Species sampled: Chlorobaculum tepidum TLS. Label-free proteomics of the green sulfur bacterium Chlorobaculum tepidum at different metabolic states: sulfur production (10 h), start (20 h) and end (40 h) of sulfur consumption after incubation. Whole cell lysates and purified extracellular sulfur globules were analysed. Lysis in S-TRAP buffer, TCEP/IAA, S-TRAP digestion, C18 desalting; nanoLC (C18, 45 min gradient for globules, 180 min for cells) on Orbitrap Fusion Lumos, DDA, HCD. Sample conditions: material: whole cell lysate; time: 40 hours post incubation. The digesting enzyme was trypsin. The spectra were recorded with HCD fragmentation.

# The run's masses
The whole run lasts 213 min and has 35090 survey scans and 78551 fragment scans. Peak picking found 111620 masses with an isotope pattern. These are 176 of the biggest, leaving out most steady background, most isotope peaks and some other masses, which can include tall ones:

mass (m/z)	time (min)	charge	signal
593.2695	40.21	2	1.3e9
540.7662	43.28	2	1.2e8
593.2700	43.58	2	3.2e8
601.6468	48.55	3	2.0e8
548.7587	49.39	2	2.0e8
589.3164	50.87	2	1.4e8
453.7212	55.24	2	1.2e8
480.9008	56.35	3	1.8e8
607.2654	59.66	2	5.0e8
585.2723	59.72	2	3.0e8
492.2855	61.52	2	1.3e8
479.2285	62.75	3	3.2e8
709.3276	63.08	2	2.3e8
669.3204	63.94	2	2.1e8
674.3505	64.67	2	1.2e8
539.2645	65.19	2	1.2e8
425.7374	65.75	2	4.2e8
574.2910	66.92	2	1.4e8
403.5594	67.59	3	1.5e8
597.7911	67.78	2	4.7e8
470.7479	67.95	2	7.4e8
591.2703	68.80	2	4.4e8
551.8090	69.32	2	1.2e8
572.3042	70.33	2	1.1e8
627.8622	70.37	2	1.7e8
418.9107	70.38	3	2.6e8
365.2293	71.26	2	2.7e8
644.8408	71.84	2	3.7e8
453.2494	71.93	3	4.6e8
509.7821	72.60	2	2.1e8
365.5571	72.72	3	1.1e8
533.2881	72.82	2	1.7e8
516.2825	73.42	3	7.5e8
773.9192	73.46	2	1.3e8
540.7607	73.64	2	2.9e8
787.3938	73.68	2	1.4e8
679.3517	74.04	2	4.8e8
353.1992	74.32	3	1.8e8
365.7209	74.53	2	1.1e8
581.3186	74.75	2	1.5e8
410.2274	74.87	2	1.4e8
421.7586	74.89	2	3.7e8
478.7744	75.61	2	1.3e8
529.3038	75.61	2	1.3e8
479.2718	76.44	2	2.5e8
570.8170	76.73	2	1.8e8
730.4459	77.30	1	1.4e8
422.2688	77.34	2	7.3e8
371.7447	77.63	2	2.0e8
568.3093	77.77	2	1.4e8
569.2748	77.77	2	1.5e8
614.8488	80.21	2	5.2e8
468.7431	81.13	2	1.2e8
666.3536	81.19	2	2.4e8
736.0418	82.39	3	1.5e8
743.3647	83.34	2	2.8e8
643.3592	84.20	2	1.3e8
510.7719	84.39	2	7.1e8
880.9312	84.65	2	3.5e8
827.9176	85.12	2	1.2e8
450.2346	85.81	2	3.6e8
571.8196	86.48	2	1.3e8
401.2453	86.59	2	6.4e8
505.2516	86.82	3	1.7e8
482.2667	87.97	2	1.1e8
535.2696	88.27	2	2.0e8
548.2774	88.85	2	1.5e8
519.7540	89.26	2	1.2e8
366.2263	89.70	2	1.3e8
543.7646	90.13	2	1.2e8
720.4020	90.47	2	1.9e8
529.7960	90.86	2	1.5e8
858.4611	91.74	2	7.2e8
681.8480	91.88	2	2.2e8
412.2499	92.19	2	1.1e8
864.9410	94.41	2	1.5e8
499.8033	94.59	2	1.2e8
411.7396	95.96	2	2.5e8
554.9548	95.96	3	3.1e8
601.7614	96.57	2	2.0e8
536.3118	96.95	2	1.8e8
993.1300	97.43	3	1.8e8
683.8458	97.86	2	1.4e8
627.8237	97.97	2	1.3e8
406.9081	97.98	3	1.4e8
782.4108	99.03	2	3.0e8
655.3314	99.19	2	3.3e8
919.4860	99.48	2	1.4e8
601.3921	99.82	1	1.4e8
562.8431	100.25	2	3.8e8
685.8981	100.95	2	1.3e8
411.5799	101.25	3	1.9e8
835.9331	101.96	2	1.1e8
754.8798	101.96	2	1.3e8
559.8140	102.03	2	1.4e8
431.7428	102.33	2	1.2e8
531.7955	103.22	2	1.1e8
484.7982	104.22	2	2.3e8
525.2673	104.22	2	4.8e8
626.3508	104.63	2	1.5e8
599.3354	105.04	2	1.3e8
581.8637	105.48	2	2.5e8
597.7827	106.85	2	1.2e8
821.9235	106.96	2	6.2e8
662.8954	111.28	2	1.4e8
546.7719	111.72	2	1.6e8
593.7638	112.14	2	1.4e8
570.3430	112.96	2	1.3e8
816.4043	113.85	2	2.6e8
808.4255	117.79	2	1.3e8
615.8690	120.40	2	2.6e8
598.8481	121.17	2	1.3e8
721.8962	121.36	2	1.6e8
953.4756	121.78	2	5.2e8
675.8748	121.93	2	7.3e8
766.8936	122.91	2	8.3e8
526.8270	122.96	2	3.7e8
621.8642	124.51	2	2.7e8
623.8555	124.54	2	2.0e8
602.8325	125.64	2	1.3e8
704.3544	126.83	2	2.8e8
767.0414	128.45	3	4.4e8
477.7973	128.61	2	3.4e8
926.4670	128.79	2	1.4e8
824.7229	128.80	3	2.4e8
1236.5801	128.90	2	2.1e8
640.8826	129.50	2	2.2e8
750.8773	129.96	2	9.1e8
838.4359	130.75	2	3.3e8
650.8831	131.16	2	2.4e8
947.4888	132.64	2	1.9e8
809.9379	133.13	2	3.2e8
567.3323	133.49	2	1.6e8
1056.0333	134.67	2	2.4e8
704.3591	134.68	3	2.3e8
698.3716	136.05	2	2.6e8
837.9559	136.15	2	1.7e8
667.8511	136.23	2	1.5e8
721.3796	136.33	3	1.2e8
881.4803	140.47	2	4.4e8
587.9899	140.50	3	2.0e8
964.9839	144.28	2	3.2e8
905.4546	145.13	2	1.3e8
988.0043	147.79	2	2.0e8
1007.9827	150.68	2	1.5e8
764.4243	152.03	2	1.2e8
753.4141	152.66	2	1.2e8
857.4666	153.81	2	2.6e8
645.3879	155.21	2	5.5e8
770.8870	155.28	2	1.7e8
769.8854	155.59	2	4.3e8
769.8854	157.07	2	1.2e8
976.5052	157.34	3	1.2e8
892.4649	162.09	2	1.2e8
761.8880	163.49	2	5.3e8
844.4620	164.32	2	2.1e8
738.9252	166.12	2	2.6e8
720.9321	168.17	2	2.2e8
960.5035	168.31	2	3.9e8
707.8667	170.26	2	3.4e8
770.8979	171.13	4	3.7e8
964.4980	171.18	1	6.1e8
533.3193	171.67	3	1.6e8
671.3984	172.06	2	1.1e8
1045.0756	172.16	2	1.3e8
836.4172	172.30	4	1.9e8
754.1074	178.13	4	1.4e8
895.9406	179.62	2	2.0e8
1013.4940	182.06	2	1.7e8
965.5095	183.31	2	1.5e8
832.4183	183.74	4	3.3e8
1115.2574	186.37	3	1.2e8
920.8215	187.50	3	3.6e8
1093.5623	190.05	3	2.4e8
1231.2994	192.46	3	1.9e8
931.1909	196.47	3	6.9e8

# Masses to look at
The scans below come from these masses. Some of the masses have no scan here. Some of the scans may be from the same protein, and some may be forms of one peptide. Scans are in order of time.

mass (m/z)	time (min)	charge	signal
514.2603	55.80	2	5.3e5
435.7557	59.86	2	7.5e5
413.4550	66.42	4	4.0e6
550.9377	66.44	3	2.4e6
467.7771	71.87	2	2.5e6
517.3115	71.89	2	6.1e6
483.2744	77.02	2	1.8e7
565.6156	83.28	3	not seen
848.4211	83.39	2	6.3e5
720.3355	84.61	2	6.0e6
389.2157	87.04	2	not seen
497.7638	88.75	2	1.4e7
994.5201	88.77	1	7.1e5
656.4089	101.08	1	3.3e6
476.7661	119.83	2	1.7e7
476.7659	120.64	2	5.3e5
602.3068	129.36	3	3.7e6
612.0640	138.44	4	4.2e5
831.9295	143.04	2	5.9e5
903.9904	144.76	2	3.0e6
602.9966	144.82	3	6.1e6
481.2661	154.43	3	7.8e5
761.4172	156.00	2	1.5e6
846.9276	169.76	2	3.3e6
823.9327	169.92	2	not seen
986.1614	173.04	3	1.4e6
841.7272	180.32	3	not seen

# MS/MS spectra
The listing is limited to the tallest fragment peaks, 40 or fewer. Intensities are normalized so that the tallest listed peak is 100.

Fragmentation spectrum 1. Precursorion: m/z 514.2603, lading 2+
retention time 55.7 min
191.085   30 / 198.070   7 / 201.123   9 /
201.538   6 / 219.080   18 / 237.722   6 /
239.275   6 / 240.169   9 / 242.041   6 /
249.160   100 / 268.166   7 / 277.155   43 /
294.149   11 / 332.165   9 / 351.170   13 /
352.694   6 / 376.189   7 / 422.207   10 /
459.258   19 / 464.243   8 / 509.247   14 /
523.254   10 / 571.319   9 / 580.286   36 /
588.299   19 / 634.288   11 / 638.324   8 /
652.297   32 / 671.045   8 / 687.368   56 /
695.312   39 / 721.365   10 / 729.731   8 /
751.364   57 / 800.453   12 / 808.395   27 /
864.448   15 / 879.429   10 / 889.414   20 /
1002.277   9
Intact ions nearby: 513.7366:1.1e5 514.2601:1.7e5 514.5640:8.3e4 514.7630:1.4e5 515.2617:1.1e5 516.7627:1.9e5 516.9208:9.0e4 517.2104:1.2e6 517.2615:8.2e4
Best candidate: YLVETAGM[Oxidation]K [99%]
Source protein: Hydrolase, haloacid dehalogenase-like family (CT0014, Q8KGF4)
Annotation:
- 294.149: y2
- 351.170: y3
- 422.207: y4
- 523.254: y5
- 652.297: y6
- 751.364: y7
- 376.189: y7²⁺
- 864.448: y8
- 277.155: b2
- 459.258: y5-CH4SO
- 634.288: y6-H2O
- 687.368: y7-CH4SO
- 800.453: y8-CH4SO
- 588.299: b5-H2O
- 249.160: a2

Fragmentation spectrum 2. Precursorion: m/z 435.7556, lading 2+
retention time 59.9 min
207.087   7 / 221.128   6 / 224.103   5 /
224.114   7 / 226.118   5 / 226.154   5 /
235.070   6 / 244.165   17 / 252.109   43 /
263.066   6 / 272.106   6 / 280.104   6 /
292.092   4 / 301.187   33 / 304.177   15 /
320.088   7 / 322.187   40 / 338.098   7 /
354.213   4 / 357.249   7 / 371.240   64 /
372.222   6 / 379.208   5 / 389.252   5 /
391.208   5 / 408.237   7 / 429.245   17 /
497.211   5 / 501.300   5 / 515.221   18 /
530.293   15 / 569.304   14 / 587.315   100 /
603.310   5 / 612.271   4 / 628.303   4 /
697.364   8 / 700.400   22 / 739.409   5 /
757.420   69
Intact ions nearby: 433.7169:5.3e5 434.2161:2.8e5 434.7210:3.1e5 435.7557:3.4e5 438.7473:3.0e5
Best candidate: LGIGTGAGPK [99%]
Source protein: Hydrolase, haloacid dehalogenase-like family (CT0014, Q8KGF4)
Annotation:
- 244.165: y2
- 301.187: y3
- 372.222: y4
- 429.245: y5
- 530.293: y6
- 587.315: y7
- 700.400: y8
- 757.420: y9
- 226.154: y2-H2O
- 354.213: y4-H2O
- 569.304: y7-H2O
- 739.409: y9-H2O
- 226.118: int(AGP)

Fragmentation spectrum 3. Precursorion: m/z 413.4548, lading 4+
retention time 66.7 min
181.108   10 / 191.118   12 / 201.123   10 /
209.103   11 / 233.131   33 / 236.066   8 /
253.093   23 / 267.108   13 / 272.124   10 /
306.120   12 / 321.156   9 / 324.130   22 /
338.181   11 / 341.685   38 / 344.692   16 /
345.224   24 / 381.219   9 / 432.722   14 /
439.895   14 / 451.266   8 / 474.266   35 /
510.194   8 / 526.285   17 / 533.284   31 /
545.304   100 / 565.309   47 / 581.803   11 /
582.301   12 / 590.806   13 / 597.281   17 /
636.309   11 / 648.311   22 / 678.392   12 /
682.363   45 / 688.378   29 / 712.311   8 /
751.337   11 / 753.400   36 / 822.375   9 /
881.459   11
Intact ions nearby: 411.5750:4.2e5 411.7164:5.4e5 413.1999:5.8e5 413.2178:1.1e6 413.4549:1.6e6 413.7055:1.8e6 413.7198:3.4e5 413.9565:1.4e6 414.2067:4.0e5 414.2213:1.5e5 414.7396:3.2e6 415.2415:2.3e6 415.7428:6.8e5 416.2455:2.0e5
Best candidate: FADHEGLQAHAEAVR [99%]
Source protein: Histidinol dehydrogenase (hisD, Q8KEY6)
Annotation:
- 345.224: y3
- 474.266: y4
- 545.304: y5
- 682.363: y6
- 341.685: y6²⁺
- 753.400: y7
- 881.459: y8
- 526.285: y10²⁺
- 590.806: y11²⁺
- 439.895: y12³⁺
- 432.722: y8-NH3²⁺
- 581.803: y11-H2O²⁺
- 191.118: a2
- 181.108: int(AH-CO)
- 209.103: int(AH)
- 253.093: int(DH)
- 267.108: int(HE)
- 272.124: int(AEA)
- 324.130: int(ADH)
- 582.301: y11-H2O²⁺ 13C

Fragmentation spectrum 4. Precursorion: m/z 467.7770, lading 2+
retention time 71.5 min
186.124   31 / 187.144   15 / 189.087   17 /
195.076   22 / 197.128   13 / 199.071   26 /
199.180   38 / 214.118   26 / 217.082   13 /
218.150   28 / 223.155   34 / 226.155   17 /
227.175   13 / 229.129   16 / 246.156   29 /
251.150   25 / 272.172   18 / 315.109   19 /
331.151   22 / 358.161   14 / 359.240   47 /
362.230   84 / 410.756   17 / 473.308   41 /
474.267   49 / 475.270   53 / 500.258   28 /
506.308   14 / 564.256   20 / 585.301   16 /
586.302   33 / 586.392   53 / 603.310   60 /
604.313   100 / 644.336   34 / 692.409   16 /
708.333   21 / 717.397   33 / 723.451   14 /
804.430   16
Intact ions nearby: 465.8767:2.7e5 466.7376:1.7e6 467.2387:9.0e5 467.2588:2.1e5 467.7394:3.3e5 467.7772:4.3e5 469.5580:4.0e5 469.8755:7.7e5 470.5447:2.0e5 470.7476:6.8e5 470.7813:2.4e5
Best candidate: NPHILAAAK [99%]
Source protein: Histidinol dehydrogenase (hisD, Q8KEY6)
Annotation:
- 218.150: y2
- 473.308: y5
- 586.392: y6
- 723.451: y7
- 362.230: y7²⁺
- 410.756: y8²⁺
- 195.076: b2-NH3
- 331.151: b3-H2O
- 214.118: int(AAA)

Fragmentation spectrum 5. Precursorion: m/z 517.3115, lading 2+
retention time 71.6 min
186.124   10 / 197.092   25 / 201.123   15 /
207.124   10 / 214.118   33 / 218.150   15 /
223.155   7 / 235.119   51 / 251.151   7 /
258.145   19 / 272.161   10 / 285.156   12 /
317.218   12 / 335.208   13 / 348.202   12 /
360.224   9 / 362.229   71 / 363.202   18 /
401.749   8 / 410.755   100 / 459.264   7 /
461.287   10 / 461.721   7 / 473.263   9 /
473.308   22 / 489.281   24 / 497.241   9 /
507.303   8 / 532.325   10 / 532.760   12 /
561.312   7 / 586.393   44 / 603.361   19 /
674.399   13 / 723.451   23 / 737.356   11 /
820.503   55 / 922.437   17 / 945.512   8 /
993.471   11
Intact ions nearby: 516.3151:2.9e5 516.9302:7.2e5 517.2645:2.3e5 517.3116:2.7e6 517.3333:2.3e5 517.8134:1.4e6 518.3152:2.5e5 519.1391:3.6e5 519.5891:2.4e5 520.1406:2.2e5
Against scan 4, the neutral mass is about 99.07 Da heavier. The two peak together, so the shorter may have broken off the longer in the ion source. Shared peaks include scan 4's y2, y5, y6, y7, y7²⁺ and y8²⁺.
Best candidate: VNPHILAAAK [99%]
Source protein: Histidinol dehydrogenase (hisD, Q8KEY6)
Annotation:
- 218.150: y2
- 360.224: y4
- 473.308: y5
- 586.393: y6
- 723.451: y7
- 362.229: y7²⁺
- 820.503: y8
- 410.755: y8²⁺
- 214.118: b2
- 561.312: b5
- 674.399: b6
- 201.123: y2-NH3
- 272.161: y3-NH3
- 459.264: y9-NH3²⁺
- 197.092: b2-NH3
- 186.124: a2
- 207.124: int(PH-CO)
- 223.155: int(HI-CO)
- 235.119: int(PH)
- 251.151: int(HI)
- 348.202: int(PHI)
- 461.287: int(PHIL)
- 532.325: int(PHILA)
- 603.361: int(PHILAA)
Apparently also in the isolation window: NGITVAAGQDDFKGR/3 at m/z 516.93, with b3 285.156, y4 507.303, y6 737.356, y8 922.437, y9 993.471

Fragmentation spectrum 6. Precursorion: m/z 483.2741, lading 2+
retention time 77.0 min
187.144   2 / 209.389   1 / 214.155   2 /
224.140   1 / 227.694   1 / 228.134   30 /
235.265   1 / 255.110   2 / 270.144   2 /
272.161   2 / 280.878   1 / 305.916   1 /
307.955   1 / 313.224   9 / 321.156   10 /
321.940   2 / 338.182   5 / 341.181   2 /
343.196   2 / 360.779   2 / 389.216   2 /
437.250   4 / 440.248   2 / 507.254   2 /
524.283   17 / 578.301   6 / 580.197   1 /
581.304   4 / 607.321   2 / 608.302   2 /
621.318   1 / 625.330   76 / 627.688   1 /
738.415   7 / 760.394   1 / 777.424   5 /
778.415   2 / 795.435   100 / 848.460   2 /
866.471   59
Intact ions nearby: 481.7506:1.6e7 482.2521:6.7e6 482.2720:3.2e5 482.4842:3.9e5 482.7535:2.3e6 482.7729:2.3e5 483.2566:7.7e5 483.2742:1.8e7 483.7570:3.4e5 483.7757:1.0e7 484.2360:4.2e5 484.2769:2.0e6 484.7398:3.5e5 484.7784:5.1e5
Best candidate: VAGITSVYR [99%]
Source protein: Histidinol dehydrogenase (hisD, Q8KEY6)
Annotation:
- 338.182: y2
- 437.250: y3
- 524.283: y4
- 625.330: y5
- 738.415: y6
- 795.435: y7
- 866.471: y8
- 228.134: b3
- 321.156: y2-NH3
- 507.254: y4-NH3
- 607.321: y5-H2O
- 608.302: y5-NH3
- 777.424: y7-H2O
- 778.415: y7-NH3
- 389.216: y7-H2O²⁺
- 848.460: y8-H2O
- 272.161: int(GIT)
- 343.196: int(AGIT)

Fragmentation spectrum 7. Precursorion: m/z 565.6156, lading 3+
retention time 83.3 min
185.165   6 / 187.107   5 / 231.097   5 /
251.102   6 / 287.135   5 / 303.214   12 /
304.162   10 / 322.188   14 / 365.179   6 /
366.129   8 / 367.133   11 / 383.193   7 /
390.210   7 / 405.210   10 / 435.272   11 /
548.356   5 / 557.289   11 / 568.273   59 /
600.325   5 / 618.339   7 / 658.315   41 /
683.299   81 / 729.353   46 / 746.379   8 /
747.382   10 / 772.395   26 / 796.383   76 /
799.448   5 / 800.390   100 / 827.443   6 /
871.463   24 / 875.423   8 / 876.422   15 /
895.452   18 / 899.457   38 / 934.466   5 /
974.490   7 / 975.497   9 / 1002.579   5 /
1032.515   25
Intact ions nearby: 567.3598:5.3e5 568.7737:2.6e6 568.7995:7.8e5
Best candidate: VRTEGDAAVLDYTER [99%]
Source protein: Histidinol dehydrogenase (hisD, Q8KEY6)
Annotation:
- 304.162: y2
- 405.210: y3
- 568.273: y4
- 683.299: y5
- 796.383: y6
- 895.452: y7
- 658.315: b6
- 729.353: b7
- 365.179: b7²⁺
- 800.390: b8
- 899.457: b9
- 287.135: y2-NH3
- 772.395: a8
- 871.463: a9
- 231.097: int(TE)

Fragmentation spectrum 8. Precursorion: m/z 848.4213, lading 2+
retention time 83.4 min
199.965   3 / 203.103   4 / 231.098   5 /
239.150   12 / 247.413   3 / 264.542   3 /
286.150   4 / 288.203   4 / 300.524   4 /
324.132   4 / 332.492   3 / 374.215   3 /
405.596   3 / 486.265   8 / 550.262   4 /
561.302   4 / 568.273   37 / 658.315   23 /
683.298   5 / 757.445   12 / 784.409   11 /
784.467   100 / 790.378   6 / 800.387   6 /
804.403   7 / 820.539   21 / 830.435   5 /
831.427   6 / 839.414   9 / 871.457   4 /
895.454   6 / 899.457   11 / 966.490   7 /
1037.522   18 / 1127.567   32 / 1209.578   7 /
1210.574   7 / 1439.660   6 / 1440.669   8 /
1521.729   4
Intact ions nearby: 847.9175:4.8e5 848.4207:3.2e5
Best candidate: VRTEGDAAVLDYTER at M+1 [99%]
Source protein: Histidinol dehydrogenase (hisD, Q8KEY6)
Annotation:
- 568.273: y4
- 683.298: y5
- 895.454: y7
- 966.490: y8
- 1037.522: y9
- 1209.578: y11
- 1439.660: y13
- 486.265: b4
- 658.315: b6
- 800.387: b8
- 899.457: b9
- 1127.567: b11
- 286.150: y2-H2O
- 550.262: y4-H2O
- 239.150: b2-NH3
- 871.457: a9
- 839.414: parent-NH3²⁺
- 203.103: int(TE-CO)
- 231.098: int(TE)
- 1210.574: y11 13C
- 1440.669: y13 13C

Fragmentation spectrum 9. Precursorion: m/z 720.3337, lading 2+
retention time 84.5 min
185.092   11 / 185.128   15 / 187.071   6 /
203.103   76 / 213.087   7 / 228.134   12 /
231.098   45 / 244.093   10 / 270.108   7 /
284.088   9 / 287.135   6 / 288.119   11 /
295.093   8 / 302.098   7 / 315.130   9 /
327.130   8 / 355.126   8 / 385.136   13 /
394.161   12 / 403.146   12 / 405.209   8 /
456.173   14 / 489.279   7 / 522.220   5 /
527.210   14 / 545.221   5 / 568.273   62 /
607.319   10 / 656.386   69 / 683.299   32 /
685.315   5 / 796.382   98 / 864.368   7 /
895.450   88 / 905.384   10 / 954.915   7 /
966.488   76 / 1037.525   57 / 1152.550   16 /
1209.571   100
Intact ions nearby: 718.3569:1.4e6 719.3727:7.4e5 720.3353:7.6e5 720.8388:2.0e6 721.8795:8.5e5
Against scan 7, this peptide measures about 255.17 Da lighter. The peaks in common include that scan's y3, y4, y5, y6 and y7. Moved by the same mass: scan 7's b6 to 403.146 (b4 here), b8 to 545.221 (b6 here).
Best candidate: TEGDAAVLDYTER [99%]
Source protein: Histidinol dehydrogenase (hisD, Q8KEY6)
Annotation:
- 405.209: y3
- 568.273: y4
- 683.299: y5
- 796.382: y6
- 895.450: y7
- 966.488: y8
- 1037.525: y9
- 1152.550: y10
- 1209.571: y11
- 231.098: b2
- 288.119: b3
- 403.146: b4
- 545.221: b6
- 287.135: y2-NH3
- 213.087: b2-H2O
- 270.108: b3-H2O
- 385.136: b4-H2O
- 456.173: b5-H2O
- 527.210: b6-H2O
- 203.103: a2
- 187.071: int(EG)
- 244.093: int(GDA)
- 284.088: int(EGD-H2O)
- 302.098: int(EGD)
- 315.130: int(GDAA)
- 394.161: int(YTE)

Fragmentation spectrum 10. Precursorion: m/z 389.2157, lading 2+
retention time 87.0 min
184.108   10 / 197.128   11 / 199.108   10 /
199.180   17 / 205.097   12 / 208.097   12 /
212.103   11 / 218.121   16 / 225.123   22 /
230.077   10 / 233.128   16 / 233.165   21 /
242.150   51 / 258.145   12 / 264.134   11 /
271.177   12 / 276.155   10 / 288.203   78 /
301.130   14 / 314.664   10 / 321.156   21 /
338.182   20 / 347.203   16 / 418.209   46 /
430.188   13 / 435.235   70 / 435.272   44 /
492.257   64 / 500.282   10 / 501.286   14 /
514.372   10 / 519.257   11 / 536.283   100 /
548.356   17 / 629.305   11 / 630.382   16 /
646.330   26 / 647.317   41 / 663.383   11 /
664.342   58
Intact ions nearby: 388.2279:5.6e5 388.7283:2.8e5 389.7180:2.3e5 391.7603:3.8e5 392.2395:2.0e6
Best candidate: LAGTM[Oxidation]LR [85%]
Source protein: Histidinol dehydrogenase (hisD, Q8KEY6)
Annotation:
- 288.203: y2
- 435.235: y3
- 536.283: y4
- 664.342: y6
- 242.150: b3
- 271.177: y2-NH3
- 418.209: y3-NH3
- 519.257: y4-NH3
- 646.330: y6-H2O
- 647.317: y6-NH3

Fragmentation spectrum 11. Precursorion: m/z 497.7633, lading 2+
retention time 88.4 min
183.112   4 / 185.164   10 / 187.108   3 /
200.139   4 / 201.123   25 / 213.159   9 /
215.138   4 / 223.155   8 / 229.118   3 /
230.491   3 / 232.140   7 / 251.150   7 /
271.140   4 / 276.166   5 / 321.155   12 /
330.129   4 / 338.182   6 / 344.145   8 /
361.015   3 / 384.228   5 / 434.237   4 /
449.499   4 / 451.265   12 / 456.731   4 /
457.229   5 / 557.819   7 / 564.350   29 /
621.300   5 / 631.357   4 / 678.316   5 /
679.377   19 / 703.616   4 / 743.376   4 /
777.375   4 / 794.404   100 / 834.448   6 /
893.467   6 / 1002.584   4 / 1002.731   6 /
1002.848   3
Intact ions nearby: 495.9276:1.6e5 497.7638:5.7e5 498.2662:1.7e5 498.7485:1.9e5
Best candidate: TVDDILYR [99%]
Source protein: Histidinol dehydrogenase (hisD, Q8KEY6)
Annotation:
- 338.182: y2
- 451.265: y3
- 564.350: y4
- 679.377: y5
- 794.404: y6
- 893.467: y7
- 201.123: b2
- 321.155: y2-NH3
- 434.237: y3-NH3
- 777.375: y6-NH3
- 183.112: b2-H2O
- 229.118: int(DI)
- 330.129: int(VDD)
- 344.145: int(DDI)
- 457.229: int(DDIL)

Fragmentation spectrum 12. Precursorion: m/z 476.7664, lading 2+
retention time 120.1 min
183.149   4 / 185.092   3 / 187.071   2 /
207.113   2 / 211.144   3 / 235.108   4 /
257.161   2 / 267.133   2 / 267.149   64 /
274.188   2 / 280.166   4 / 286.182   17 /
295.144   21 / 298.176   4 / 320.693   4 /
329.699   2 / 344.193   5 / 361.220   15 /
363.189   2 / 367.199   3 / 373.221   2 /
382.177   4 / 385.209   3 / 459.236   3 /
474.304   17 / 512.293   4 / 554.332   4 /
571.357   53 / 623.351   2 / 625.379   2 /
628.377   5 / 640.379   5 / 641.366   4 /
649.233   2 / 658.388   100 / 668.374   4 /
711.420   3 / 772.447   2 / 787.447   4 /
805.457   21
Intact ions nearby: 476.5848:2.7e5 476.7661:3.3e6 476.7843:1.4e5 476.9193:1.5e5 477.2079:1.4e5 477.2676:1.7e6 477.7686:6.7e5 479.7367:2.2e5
Best candidate: FFSPLSVR [99%]
Source protein: Histidinol dehydrogenase (hisD, Q8KEY6)
Annotation:
- 274.188: y2
- 361.220: y3
- 474.304: y4
- 571.357: y5
- 286.182: y5²⁺
- 658.388: y6
- 329.699: y6²⁺
- 805.457: y7
- 295.144: b2
- 382.177: b3
- 257.161: y2-NH3
- 344.193: y3-NH3
- 554.332: y5-NH3
- 640.379: y6-H2O
- 641.366: y6-NH3
- 320.693: y6-H2O²⁺
- 787.447: y7-H2O
- 267.149: a2
- 183.149: int(PL-CO)
- 185.092: int(SP)
- 207.113: int(FS-CO)
- 211.144: int(PL)
- 235.108: int(FS)
- 280.166: int(SPL-H2O)
- 298.176: int(SPL)
- 385.209: int(SPLS)

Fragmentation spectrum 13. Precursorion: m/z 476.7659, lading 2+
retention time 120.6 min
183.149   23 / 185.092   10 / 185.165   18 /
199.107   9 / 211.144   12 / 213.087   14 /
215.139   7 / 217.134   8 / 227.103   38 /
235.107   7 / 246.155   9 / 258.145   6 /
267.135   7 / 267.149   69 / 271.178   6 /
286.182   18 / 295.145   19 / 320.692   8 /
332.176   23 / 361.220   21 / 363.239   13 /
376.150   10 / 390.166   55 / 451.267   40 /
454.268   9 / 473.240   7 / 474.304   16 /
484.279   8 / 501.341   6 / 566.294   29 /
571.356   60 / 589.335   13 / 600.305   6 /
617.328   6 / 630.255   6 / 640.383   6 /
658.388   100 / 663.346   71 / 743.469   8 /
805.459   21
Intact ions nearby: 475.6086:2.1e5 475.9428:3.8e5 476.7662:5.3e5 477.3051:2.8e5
The same precursor as scan 12. Recurring here: scan 12's b2, y3, y4, y5, y5²⁺, y6 and y7.
Best candidate: FFSPLSVR [99%]
Source protein: Histidinol dehydrogenase (hisD, Q8KEY6)
Annotation:
- 361.220: y3
- 474.304: y4
- 571.356: y5
- 286.182: y5²⁺
- 658.388: y6
- 805.459: y7
- 295.145: b2
- 640.383: y6-H2O
- 320.692: y6-H2O²⁺
- 267.149: a2
- 183.149: int(PL-CO)
- 185.092: int(SP)
- 211.144: int(PL)
- 235.107: int(FS)
Apparently also in the isolation window: KVPEYFPDYLR/3 at m/z 476.25, with y3 451.267, b4 454.268, y4 566.294, b5 617.328, y5 663.346

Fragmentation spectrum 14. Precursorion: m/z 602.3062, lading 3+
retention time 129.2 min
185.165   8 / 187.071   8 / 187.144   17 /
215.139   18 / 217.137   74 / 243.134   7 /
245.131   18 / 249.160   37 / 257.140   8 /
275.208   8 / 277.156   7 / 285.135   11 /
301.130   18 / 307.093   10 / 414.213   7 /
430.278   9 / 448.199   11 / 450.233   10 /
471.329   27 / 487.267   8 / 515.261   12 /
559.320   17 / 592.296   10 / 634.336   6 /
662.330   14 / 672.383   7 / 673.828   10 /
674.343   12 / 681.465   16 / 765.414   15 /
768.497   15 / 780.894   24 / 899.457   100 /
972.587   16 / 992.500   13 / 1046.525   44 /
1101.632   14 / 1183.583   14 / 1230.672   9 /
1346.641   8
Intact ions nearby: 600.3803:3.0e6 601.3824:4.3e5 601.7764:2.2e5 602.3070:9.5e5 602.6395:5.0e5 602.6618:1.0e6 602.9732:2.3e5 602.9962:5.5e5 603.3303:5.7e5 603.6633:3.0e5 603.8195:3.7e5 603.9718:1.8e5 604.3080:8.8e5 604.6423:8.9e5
Best candidate: MLTIYHFPQDEAALR [99%]
Source protein: Histidinol dehydrogenase (hisD, Q8KEY6)
Annotation:
- 430.278: y4
- 559.320: y5
- 674.343: y6
- 899.457: y8
- 450.233: y8²⁺
- 1046.525: y9
- 1183.583: y10
- 592.296: y10²⁺
- 1346.641: y11
- 673.828: y11²⁺
- 780.894: y13²⁺
- 245.131: b2
- 217.137: a2
- 187.144: int(LT-CO)
- 215.139: int(LT)
- 257.140: int(HF-CO)
- 285.135: int(HF)
- 301.130: int(YH)
- 414.213: int(IYH)
- 448.199: int(YHF)
- 515.261: int(TIYH)
Apparently also in the isolation window: YLGEIEEGFSPLPVKK/3 at m/z 602.66, with y2 275.208, b2 277.156, y4 471.329, y6 681.465, y7 768.497, y9 972.587, y10 1101.632, y11 1230.672

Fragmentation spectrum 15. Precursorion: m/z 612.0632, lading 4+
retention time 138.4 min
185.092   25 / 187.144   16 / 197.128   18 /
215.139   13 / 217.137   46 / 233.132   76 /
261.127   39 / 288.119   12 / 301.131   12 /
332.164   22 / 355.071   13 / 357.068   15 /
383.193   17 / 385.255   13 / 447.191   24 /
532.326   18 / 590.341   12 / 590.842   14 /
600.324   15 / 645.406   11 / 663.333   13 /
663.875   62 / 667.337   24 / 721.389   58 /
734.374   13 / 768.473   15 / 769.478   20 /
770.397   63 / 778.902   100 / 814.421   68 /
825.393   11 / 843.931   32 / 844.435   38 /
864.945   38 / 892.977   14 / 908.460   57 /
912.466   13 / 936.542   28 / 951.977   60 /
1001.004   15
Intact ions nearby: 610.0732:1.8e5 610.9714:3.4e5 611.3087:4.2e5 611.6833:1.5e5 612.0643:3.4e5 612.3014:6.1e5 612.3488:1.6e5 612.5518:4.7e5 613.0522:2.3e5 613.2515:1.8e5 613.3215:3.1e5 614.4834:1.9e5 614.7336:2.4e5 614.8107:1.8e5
Best candidate: MLTIYHFPQDEAALREQLNR [90%]
Source protein: Histidinol dehydrogenase (hisD, Q8KEY6)
Annotation:
- 600.324: y10²⁺
- 770.397: y13²⁺
- 843.931: y14²⁺
- 912.466: y15²⁺
- 734.374: y18³⁺
- 217.137: a2
- 844.435: y14²⁺ 13C
Apparently also in the isolation window: M[Oxidation]LADPSSTADDFSRPGHIFPLR/4 at m/z 612.30, with b2 261.127, b3 332.164, y3 385.255, b4 447.191, y4 532.326, y5 645.406, y8 936.542

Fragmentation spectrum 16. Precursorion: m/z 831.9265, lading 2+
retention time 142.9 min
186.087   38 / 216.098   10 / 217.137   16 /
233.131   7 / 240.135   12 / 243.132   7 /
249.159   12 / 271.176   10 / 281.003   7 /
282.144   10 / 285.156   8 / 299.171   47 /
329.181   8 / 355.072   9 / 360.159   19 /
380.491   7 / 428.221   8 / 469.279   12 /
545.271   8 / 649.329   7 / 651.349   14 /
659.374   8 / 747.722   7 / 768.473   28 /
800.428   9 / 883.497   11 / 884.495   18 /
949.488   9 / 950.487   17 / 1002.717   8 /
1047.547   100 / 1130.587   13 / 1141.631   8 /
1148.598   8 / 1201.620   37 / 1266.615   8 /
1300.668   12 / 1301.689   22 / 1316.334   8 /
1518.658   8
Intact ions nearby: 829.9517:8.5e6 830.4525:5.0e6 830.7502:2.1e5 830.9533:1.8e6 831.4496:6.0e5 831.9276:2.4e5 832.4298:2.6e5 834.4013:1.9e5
Best candidate: NAIVAM[Oxidation]PGLETFLDR [90%]
Source protein: Hydrolase, haloacid dehalogenase-like family (CT0014, Q8KGF4)
Annotation:
- 651.349: y5
- 950.487: y8
- 1047.547: y9
- 186.087: b2
- 299.171: b3
- 469.279: b5
- 1130.587: y10-CH4SO
- 1201.620: y11-CH4SO
- 282.144: b3-NH3
- 271.176: a3
- 243.132: int(LE)

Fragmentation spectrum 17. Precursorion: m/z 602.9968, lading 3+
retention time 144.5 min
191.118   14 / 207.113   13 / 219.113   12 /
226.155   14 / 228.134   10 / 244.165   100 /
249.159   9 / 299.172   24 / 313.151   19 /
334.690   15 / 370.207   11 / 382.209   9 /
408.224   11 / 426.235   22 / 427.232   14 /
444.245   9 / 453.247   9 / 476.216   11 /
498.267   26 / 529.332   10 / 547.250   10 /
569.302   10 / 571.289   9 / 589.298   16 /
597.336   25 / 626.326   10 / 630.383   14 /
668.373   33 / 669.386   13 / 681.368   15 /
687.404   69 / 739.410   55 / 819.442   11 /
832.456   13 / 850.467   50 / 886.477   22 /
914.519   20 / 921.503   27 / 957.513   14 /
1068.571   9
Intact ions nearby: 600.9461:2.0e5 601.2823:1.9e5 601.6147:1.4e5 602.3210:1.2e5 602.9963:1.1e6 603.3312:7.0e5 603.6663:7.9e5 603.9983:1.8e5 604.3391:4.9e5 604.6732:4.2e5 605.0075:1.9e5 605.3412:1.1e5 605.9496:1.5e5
Best candidate: LGGAQAVAAFAYGTATIPK [99%]
Source protein: Histidinol dehydrogenase (hisD, Q8KEY6)
Annotation:
- 244.165: y2
- 529.332: y5
- 630.383: y6
- 687.404: y7
- 850.467: y8
- 921.503: y9
- 1068.571: y10
- 228.134: b3
- 299.172: b4
- 427.232: b5
- 498.267: b6
- 597.336: b7
- 668.373: b8
- 739.410: b9
- 886.477: b10
- 957.513: b11
- 226.155: y2-H2O
- 669.386: y7-H2O
- 832.456: y8-H2O
- 191.118: int(AF-CO)
- 219.113: int(AF)
- 370.207: int(AQAV)

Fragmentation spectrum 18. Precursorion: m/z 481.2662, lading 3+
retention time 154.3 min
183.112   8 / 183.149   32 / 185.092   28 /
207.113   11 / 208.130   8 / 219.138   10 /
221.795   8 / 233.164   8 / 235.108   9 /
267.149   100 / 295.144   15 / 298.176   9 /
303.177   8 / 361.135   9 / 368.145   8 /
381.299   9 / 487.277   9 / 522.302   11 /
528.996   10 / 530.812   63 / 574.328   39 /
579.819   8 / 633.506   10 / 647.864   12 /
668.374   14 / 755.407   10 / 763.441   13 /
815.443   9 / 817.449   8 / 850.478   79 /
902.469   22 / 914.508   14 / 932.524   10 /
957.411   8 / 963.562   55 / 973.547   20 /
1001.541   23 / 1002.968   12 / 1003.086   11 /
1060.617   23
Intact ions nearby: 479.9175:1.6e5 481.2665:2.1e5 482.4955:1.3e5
Compared with scan 12, the neutral mass is about 489.26 Da heavier. Recurring here: that scan's b2. Shifted by that mass, divided by the ion's charge: scan 12's y2 to 763.441 (y6 here), y3 to 850.478 (y7 here), y4 to 963.562 (y8 here), y5 to 1060.617 (y9 here), y5²⁺ to 530.812 (y9²⁺ here).
Best candidate: FFSPLSVRDFVK [99%]
Source protein: Histidinol dehydrogenase (hisD, Q8KEY6)
Annotation:
- 763.441: y6
- 850.478: y7
- 963.562: y8
- 1060.617: y9
- 530.812: y9²⁺
- 574.328: y10²⁺
- 647.864: y11²⁺
- 295.144: b2
- 522.302: y9-NH3²⁺
- 267.149: a2
- 185.092: int(SP)
- 207.113: int(FS-CO)
- 235.108: int(FS)
- 298.176: int(SPL)
- 668.374: int(PLSVRD)

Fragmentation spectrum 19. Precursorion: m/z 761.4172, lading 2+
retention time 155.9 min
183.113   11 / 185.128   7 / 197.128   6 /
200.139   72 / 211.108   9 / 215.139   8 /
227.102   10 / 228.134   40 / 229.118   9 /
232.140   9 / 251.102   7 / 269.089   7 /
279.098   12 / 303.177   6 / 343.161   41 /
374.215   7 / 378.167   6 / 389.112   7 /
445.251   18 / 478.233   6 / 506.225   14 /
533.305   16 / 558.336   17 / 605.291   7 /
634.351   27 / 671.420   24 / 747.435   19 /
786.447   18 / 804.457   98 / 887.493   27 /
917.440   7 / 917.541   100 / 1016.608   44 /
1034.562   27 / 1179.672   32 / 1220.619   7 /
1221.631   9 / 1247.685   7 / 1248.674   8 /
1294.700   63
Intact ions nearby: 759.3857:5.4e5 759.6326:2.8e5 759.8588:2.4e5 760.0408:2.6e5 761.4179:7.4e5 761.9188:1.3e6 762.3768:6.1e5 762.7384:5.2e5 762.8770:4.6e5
Best candidate: NIDYVLGLTGLTSR [99%]
Source protein: Hydrolase, haloacid dehalogenase-like family (CT0014, Q8KGF4)
Annotation:
- 533.305: y5
- 634.351: y6
- 747.435: y7
- 804.457: y8
- 917.541: y9
- 1016.608: y10
- 1179.672: y11
- 1294.700: y12
- 228.134: b2
- 343.161: b3
- 506.225: b4
- 605.291: b5
- 786.447: y8-H2O
- 211.108: b2-NH3
- 200.139: a2
- 478.233: a4
- 197.128: int(LT-H2O)
- 215.139: int(LT)
- 229.118: int(ID)
- 251.102: int(DY-CO)
- 279.098: int(DY)
- 378.167: int(DYV)

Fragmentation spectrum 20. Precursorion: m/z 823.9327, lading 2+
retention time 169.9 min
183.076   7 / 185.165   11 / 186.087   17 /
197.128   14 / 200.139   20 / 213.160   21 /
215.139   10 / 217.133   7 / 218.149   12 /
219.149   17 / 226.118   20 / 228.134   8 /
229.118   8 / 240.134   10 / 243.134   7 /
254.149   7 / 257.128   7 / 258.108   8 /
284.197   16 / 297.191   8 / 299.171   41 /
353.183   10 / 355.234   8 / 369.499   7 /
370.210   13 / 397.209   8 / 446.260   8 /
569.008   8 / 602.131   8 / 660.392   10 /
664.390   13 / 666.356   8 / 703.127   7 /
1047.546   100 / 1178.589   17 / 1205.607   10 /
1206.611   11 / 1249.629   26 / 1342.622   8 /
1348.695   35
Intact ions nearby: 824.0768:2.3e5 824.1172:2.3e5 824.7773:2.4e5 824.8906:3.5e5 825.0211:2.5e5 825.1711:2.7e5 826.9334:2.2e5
Compared with scan 16, this peptide measures about 15.99 Da lighter. The peaks in common include that scan's b2, b3 and y9.
Best candidate: NAIVAMPGLETFLDR [90%]
Source protein: Hydrolase, haloacid dehalogenase-like family (CT0014, Q8KGF4)
Annotation:
- 1047.546: y9
- 1178.589: y10
- 1249.629: y11
- 1348.695: y12
- 186.087: b2
- 299.171: b3
- 185.165: int(IV-CO)
- 213.160: int(IV)
- 215.139: int(LE-CO)
- 229.118: int(LD)
- 243.134: int(LE)
- 284.197: int(AIV)
- 355.234: int(AIVA)
- 397.209: int(PGLE)

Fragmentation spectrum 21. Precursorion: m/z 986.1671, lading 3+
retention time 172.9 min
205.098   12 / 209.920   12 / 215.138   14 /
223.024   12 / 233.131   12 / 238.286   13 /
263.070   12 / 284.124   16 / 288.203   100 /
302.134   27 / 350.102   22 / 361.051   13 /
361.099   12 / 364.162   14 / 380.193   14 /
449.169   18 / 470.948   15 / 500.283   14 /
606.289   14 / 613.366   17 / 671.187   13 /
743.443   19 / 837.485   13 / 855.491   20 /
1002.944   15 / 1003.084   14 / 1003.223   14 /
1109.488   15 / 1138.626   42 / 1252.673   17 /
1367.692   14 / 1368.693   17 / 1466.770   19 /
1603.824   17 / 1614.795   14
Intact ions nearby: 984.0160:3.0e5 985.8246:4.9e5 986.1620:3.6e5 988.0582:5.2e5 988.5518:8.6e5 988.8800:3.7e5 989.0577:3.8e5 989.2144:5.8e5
Best candidate: VSDM[Oxidation]IAPEHLELHVDNPWEILPDLR at M+2 [90%]
Source protein: Histidinol dehydrogenase (hisD, Q8KEY6)
Annotation:
- 288.203: y2
- 500.283: y4
- 613.366: y5
- 855.491: y7
- 1138.626: y9
- 1252.673: y10
- 1367.692: y11
- 1466.770: y12
- 1603.824: y13
- 302.134: b3
- 449.169: b4
- 837.485: y7-H2O
- 284.124: b3-H2O
- 263.070: int(DM[Oxidation])
- 350.102: int(SDM[Oxidation])
- 364.162: int(PEH)
- 380.193: int(EHL)
- 606.289: int(PEHLE)
- 1368.693: y11 13C

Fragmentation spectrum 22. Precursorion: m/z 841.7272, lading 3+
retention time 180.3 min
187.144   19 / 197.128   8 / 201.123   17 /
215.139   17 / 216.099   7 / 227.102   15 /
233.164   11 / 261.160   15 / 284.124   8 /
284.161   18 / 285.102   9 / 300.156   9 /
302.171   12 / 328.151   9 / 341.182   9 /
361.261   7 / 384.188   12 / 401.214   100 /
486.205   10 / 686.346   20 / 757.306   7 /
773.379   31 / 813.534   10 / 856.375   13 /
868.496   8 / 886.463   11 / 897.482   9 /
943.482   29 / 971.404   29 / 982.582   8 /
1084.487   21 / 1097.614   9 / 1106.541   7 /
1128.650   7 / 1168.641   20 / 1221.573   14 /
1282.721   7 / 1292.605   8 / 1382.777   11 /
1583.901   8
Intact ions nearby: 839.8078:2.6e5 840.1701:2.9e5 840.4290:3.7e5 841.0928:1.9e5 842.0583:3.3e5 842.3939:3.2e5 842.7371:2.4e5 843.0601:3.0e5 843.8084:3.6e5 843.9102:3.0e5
Best candidate: M[Oxidation]HAQSWVDLFADYGLSGLDPER [99%]
Source protein: Hydrolase, haloacid dehalogenase-like family (CT0014, Q8KGF4)
Annotation:
- 401.214: y3
- 686.346: y6
- 773.379: y7
- 886.463: y8
- 943.482: y9
- 1106.541: y10
- 1221.573: y11
- 1292.605: y12
- 285.102: b2
- 757.306: b6
- 856.375: b7
- 971.404: b8
- 486.205: b8²⁺
- 1084.487: b9
- 384.188: y3-NH3
- 201.123: int(LS)
- 216.099: int(QS)
- 227.102: int(PE)
- 233.164: int(LF-CO)
- 261.160: int(LF)

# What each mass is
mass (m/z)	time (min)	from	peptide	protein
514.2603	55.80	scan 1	YLVETAGM[Oxidation]K	Hydrolase, haloacid dehalogenase-like family (Q8KGF4)
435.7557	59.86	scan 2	LGIGTGAGPK	Hydrolase, haloacid dehalogenase-like family (Q8KGF4)
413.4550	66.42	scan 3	FADHEGLQAHAEAVR	hisD
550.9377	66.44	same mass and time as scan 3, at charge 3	FADHEGLQAHAEAVR	hisD
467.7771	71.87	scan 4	NPHILAAAK	hisD
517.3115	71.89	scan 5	VNPHILAAAK	hisD
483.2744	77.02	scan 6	VAGITSVYR	hisD
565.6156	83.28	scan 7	VRTEGDAAVLDYTER	hisD
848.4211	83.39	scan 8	VRTEGDAAVLDYTER at M+1	hisD
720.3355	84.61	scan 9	TEGDAAVLDYTER	hisD
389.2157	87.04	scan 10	LAGTM[Oxidation]LR	hisD
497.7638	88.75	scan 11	TVDDILYR	hisD
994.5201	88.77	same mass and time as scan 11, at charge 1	TVDDILYR	hisD
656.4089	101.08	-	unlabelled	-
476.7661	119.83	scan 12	FFSPLSVR	hisD
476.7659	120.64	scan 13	FFSPLSVR	hisD
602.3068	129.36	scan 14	MLTIYHFPQDEAALR	hisD
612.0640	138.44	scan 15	MLTIYHFPQDEAALREQLNR	hisD
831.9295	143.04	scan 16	NAIVAM[Oxidation]PGLETFLDR	Hydrolase, haloacid dehalogenase-like family (Q8KGF4)
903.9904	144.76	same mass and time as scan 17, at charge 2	LGGAQAVAAFAYGTATIPK	hisD
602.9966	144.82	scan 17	LGGAQAVAAFAYGTATIPK	hisD
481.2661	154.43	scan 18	FFSPLSVRDFVK	hisD
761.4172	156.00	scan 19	NIDYVLGLTGLTSR	Hydrolase, haloacid dehalogenase-like family (Q8KGF4)
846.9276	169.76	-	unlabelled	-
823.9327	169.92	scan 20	NAIVAMPGLETFLDR	Hydrolase, haloacid dehalogenase-like family (Q8KGF4)
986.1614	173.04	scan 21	VSDM[Oxidation]IAPEHLELHVDNPWEILPDLR at M+2	hisD
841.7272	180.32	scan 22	M[Oxidation]HAQSWVDLFADYGLSGLDPER	Hydrolase, haloacid dehalogenase-like family (Q8KGF4)

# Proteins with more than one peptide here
- Scans 1, 2, 16, 19, 20 and 22: 5 peptides of Hydrolase, haloacid dehalogenase-like family (CT0014, Q8KGF4). These scans cover residues 26-56, 91-105 and 113-136 of its 234 residues.
- Scans 3, 4, 5, 6, 7, 8, 9, 10, 11, 12, 13, 14, 15, 17, 18 and 21: 14 peptides of Histidinol dehydrogenase (hisD, Q8KEY6). These scans cover residues 1-20, 31-53, 165-202, 285-291, 317-341, 375-386 and 408-422 of its 428 residues.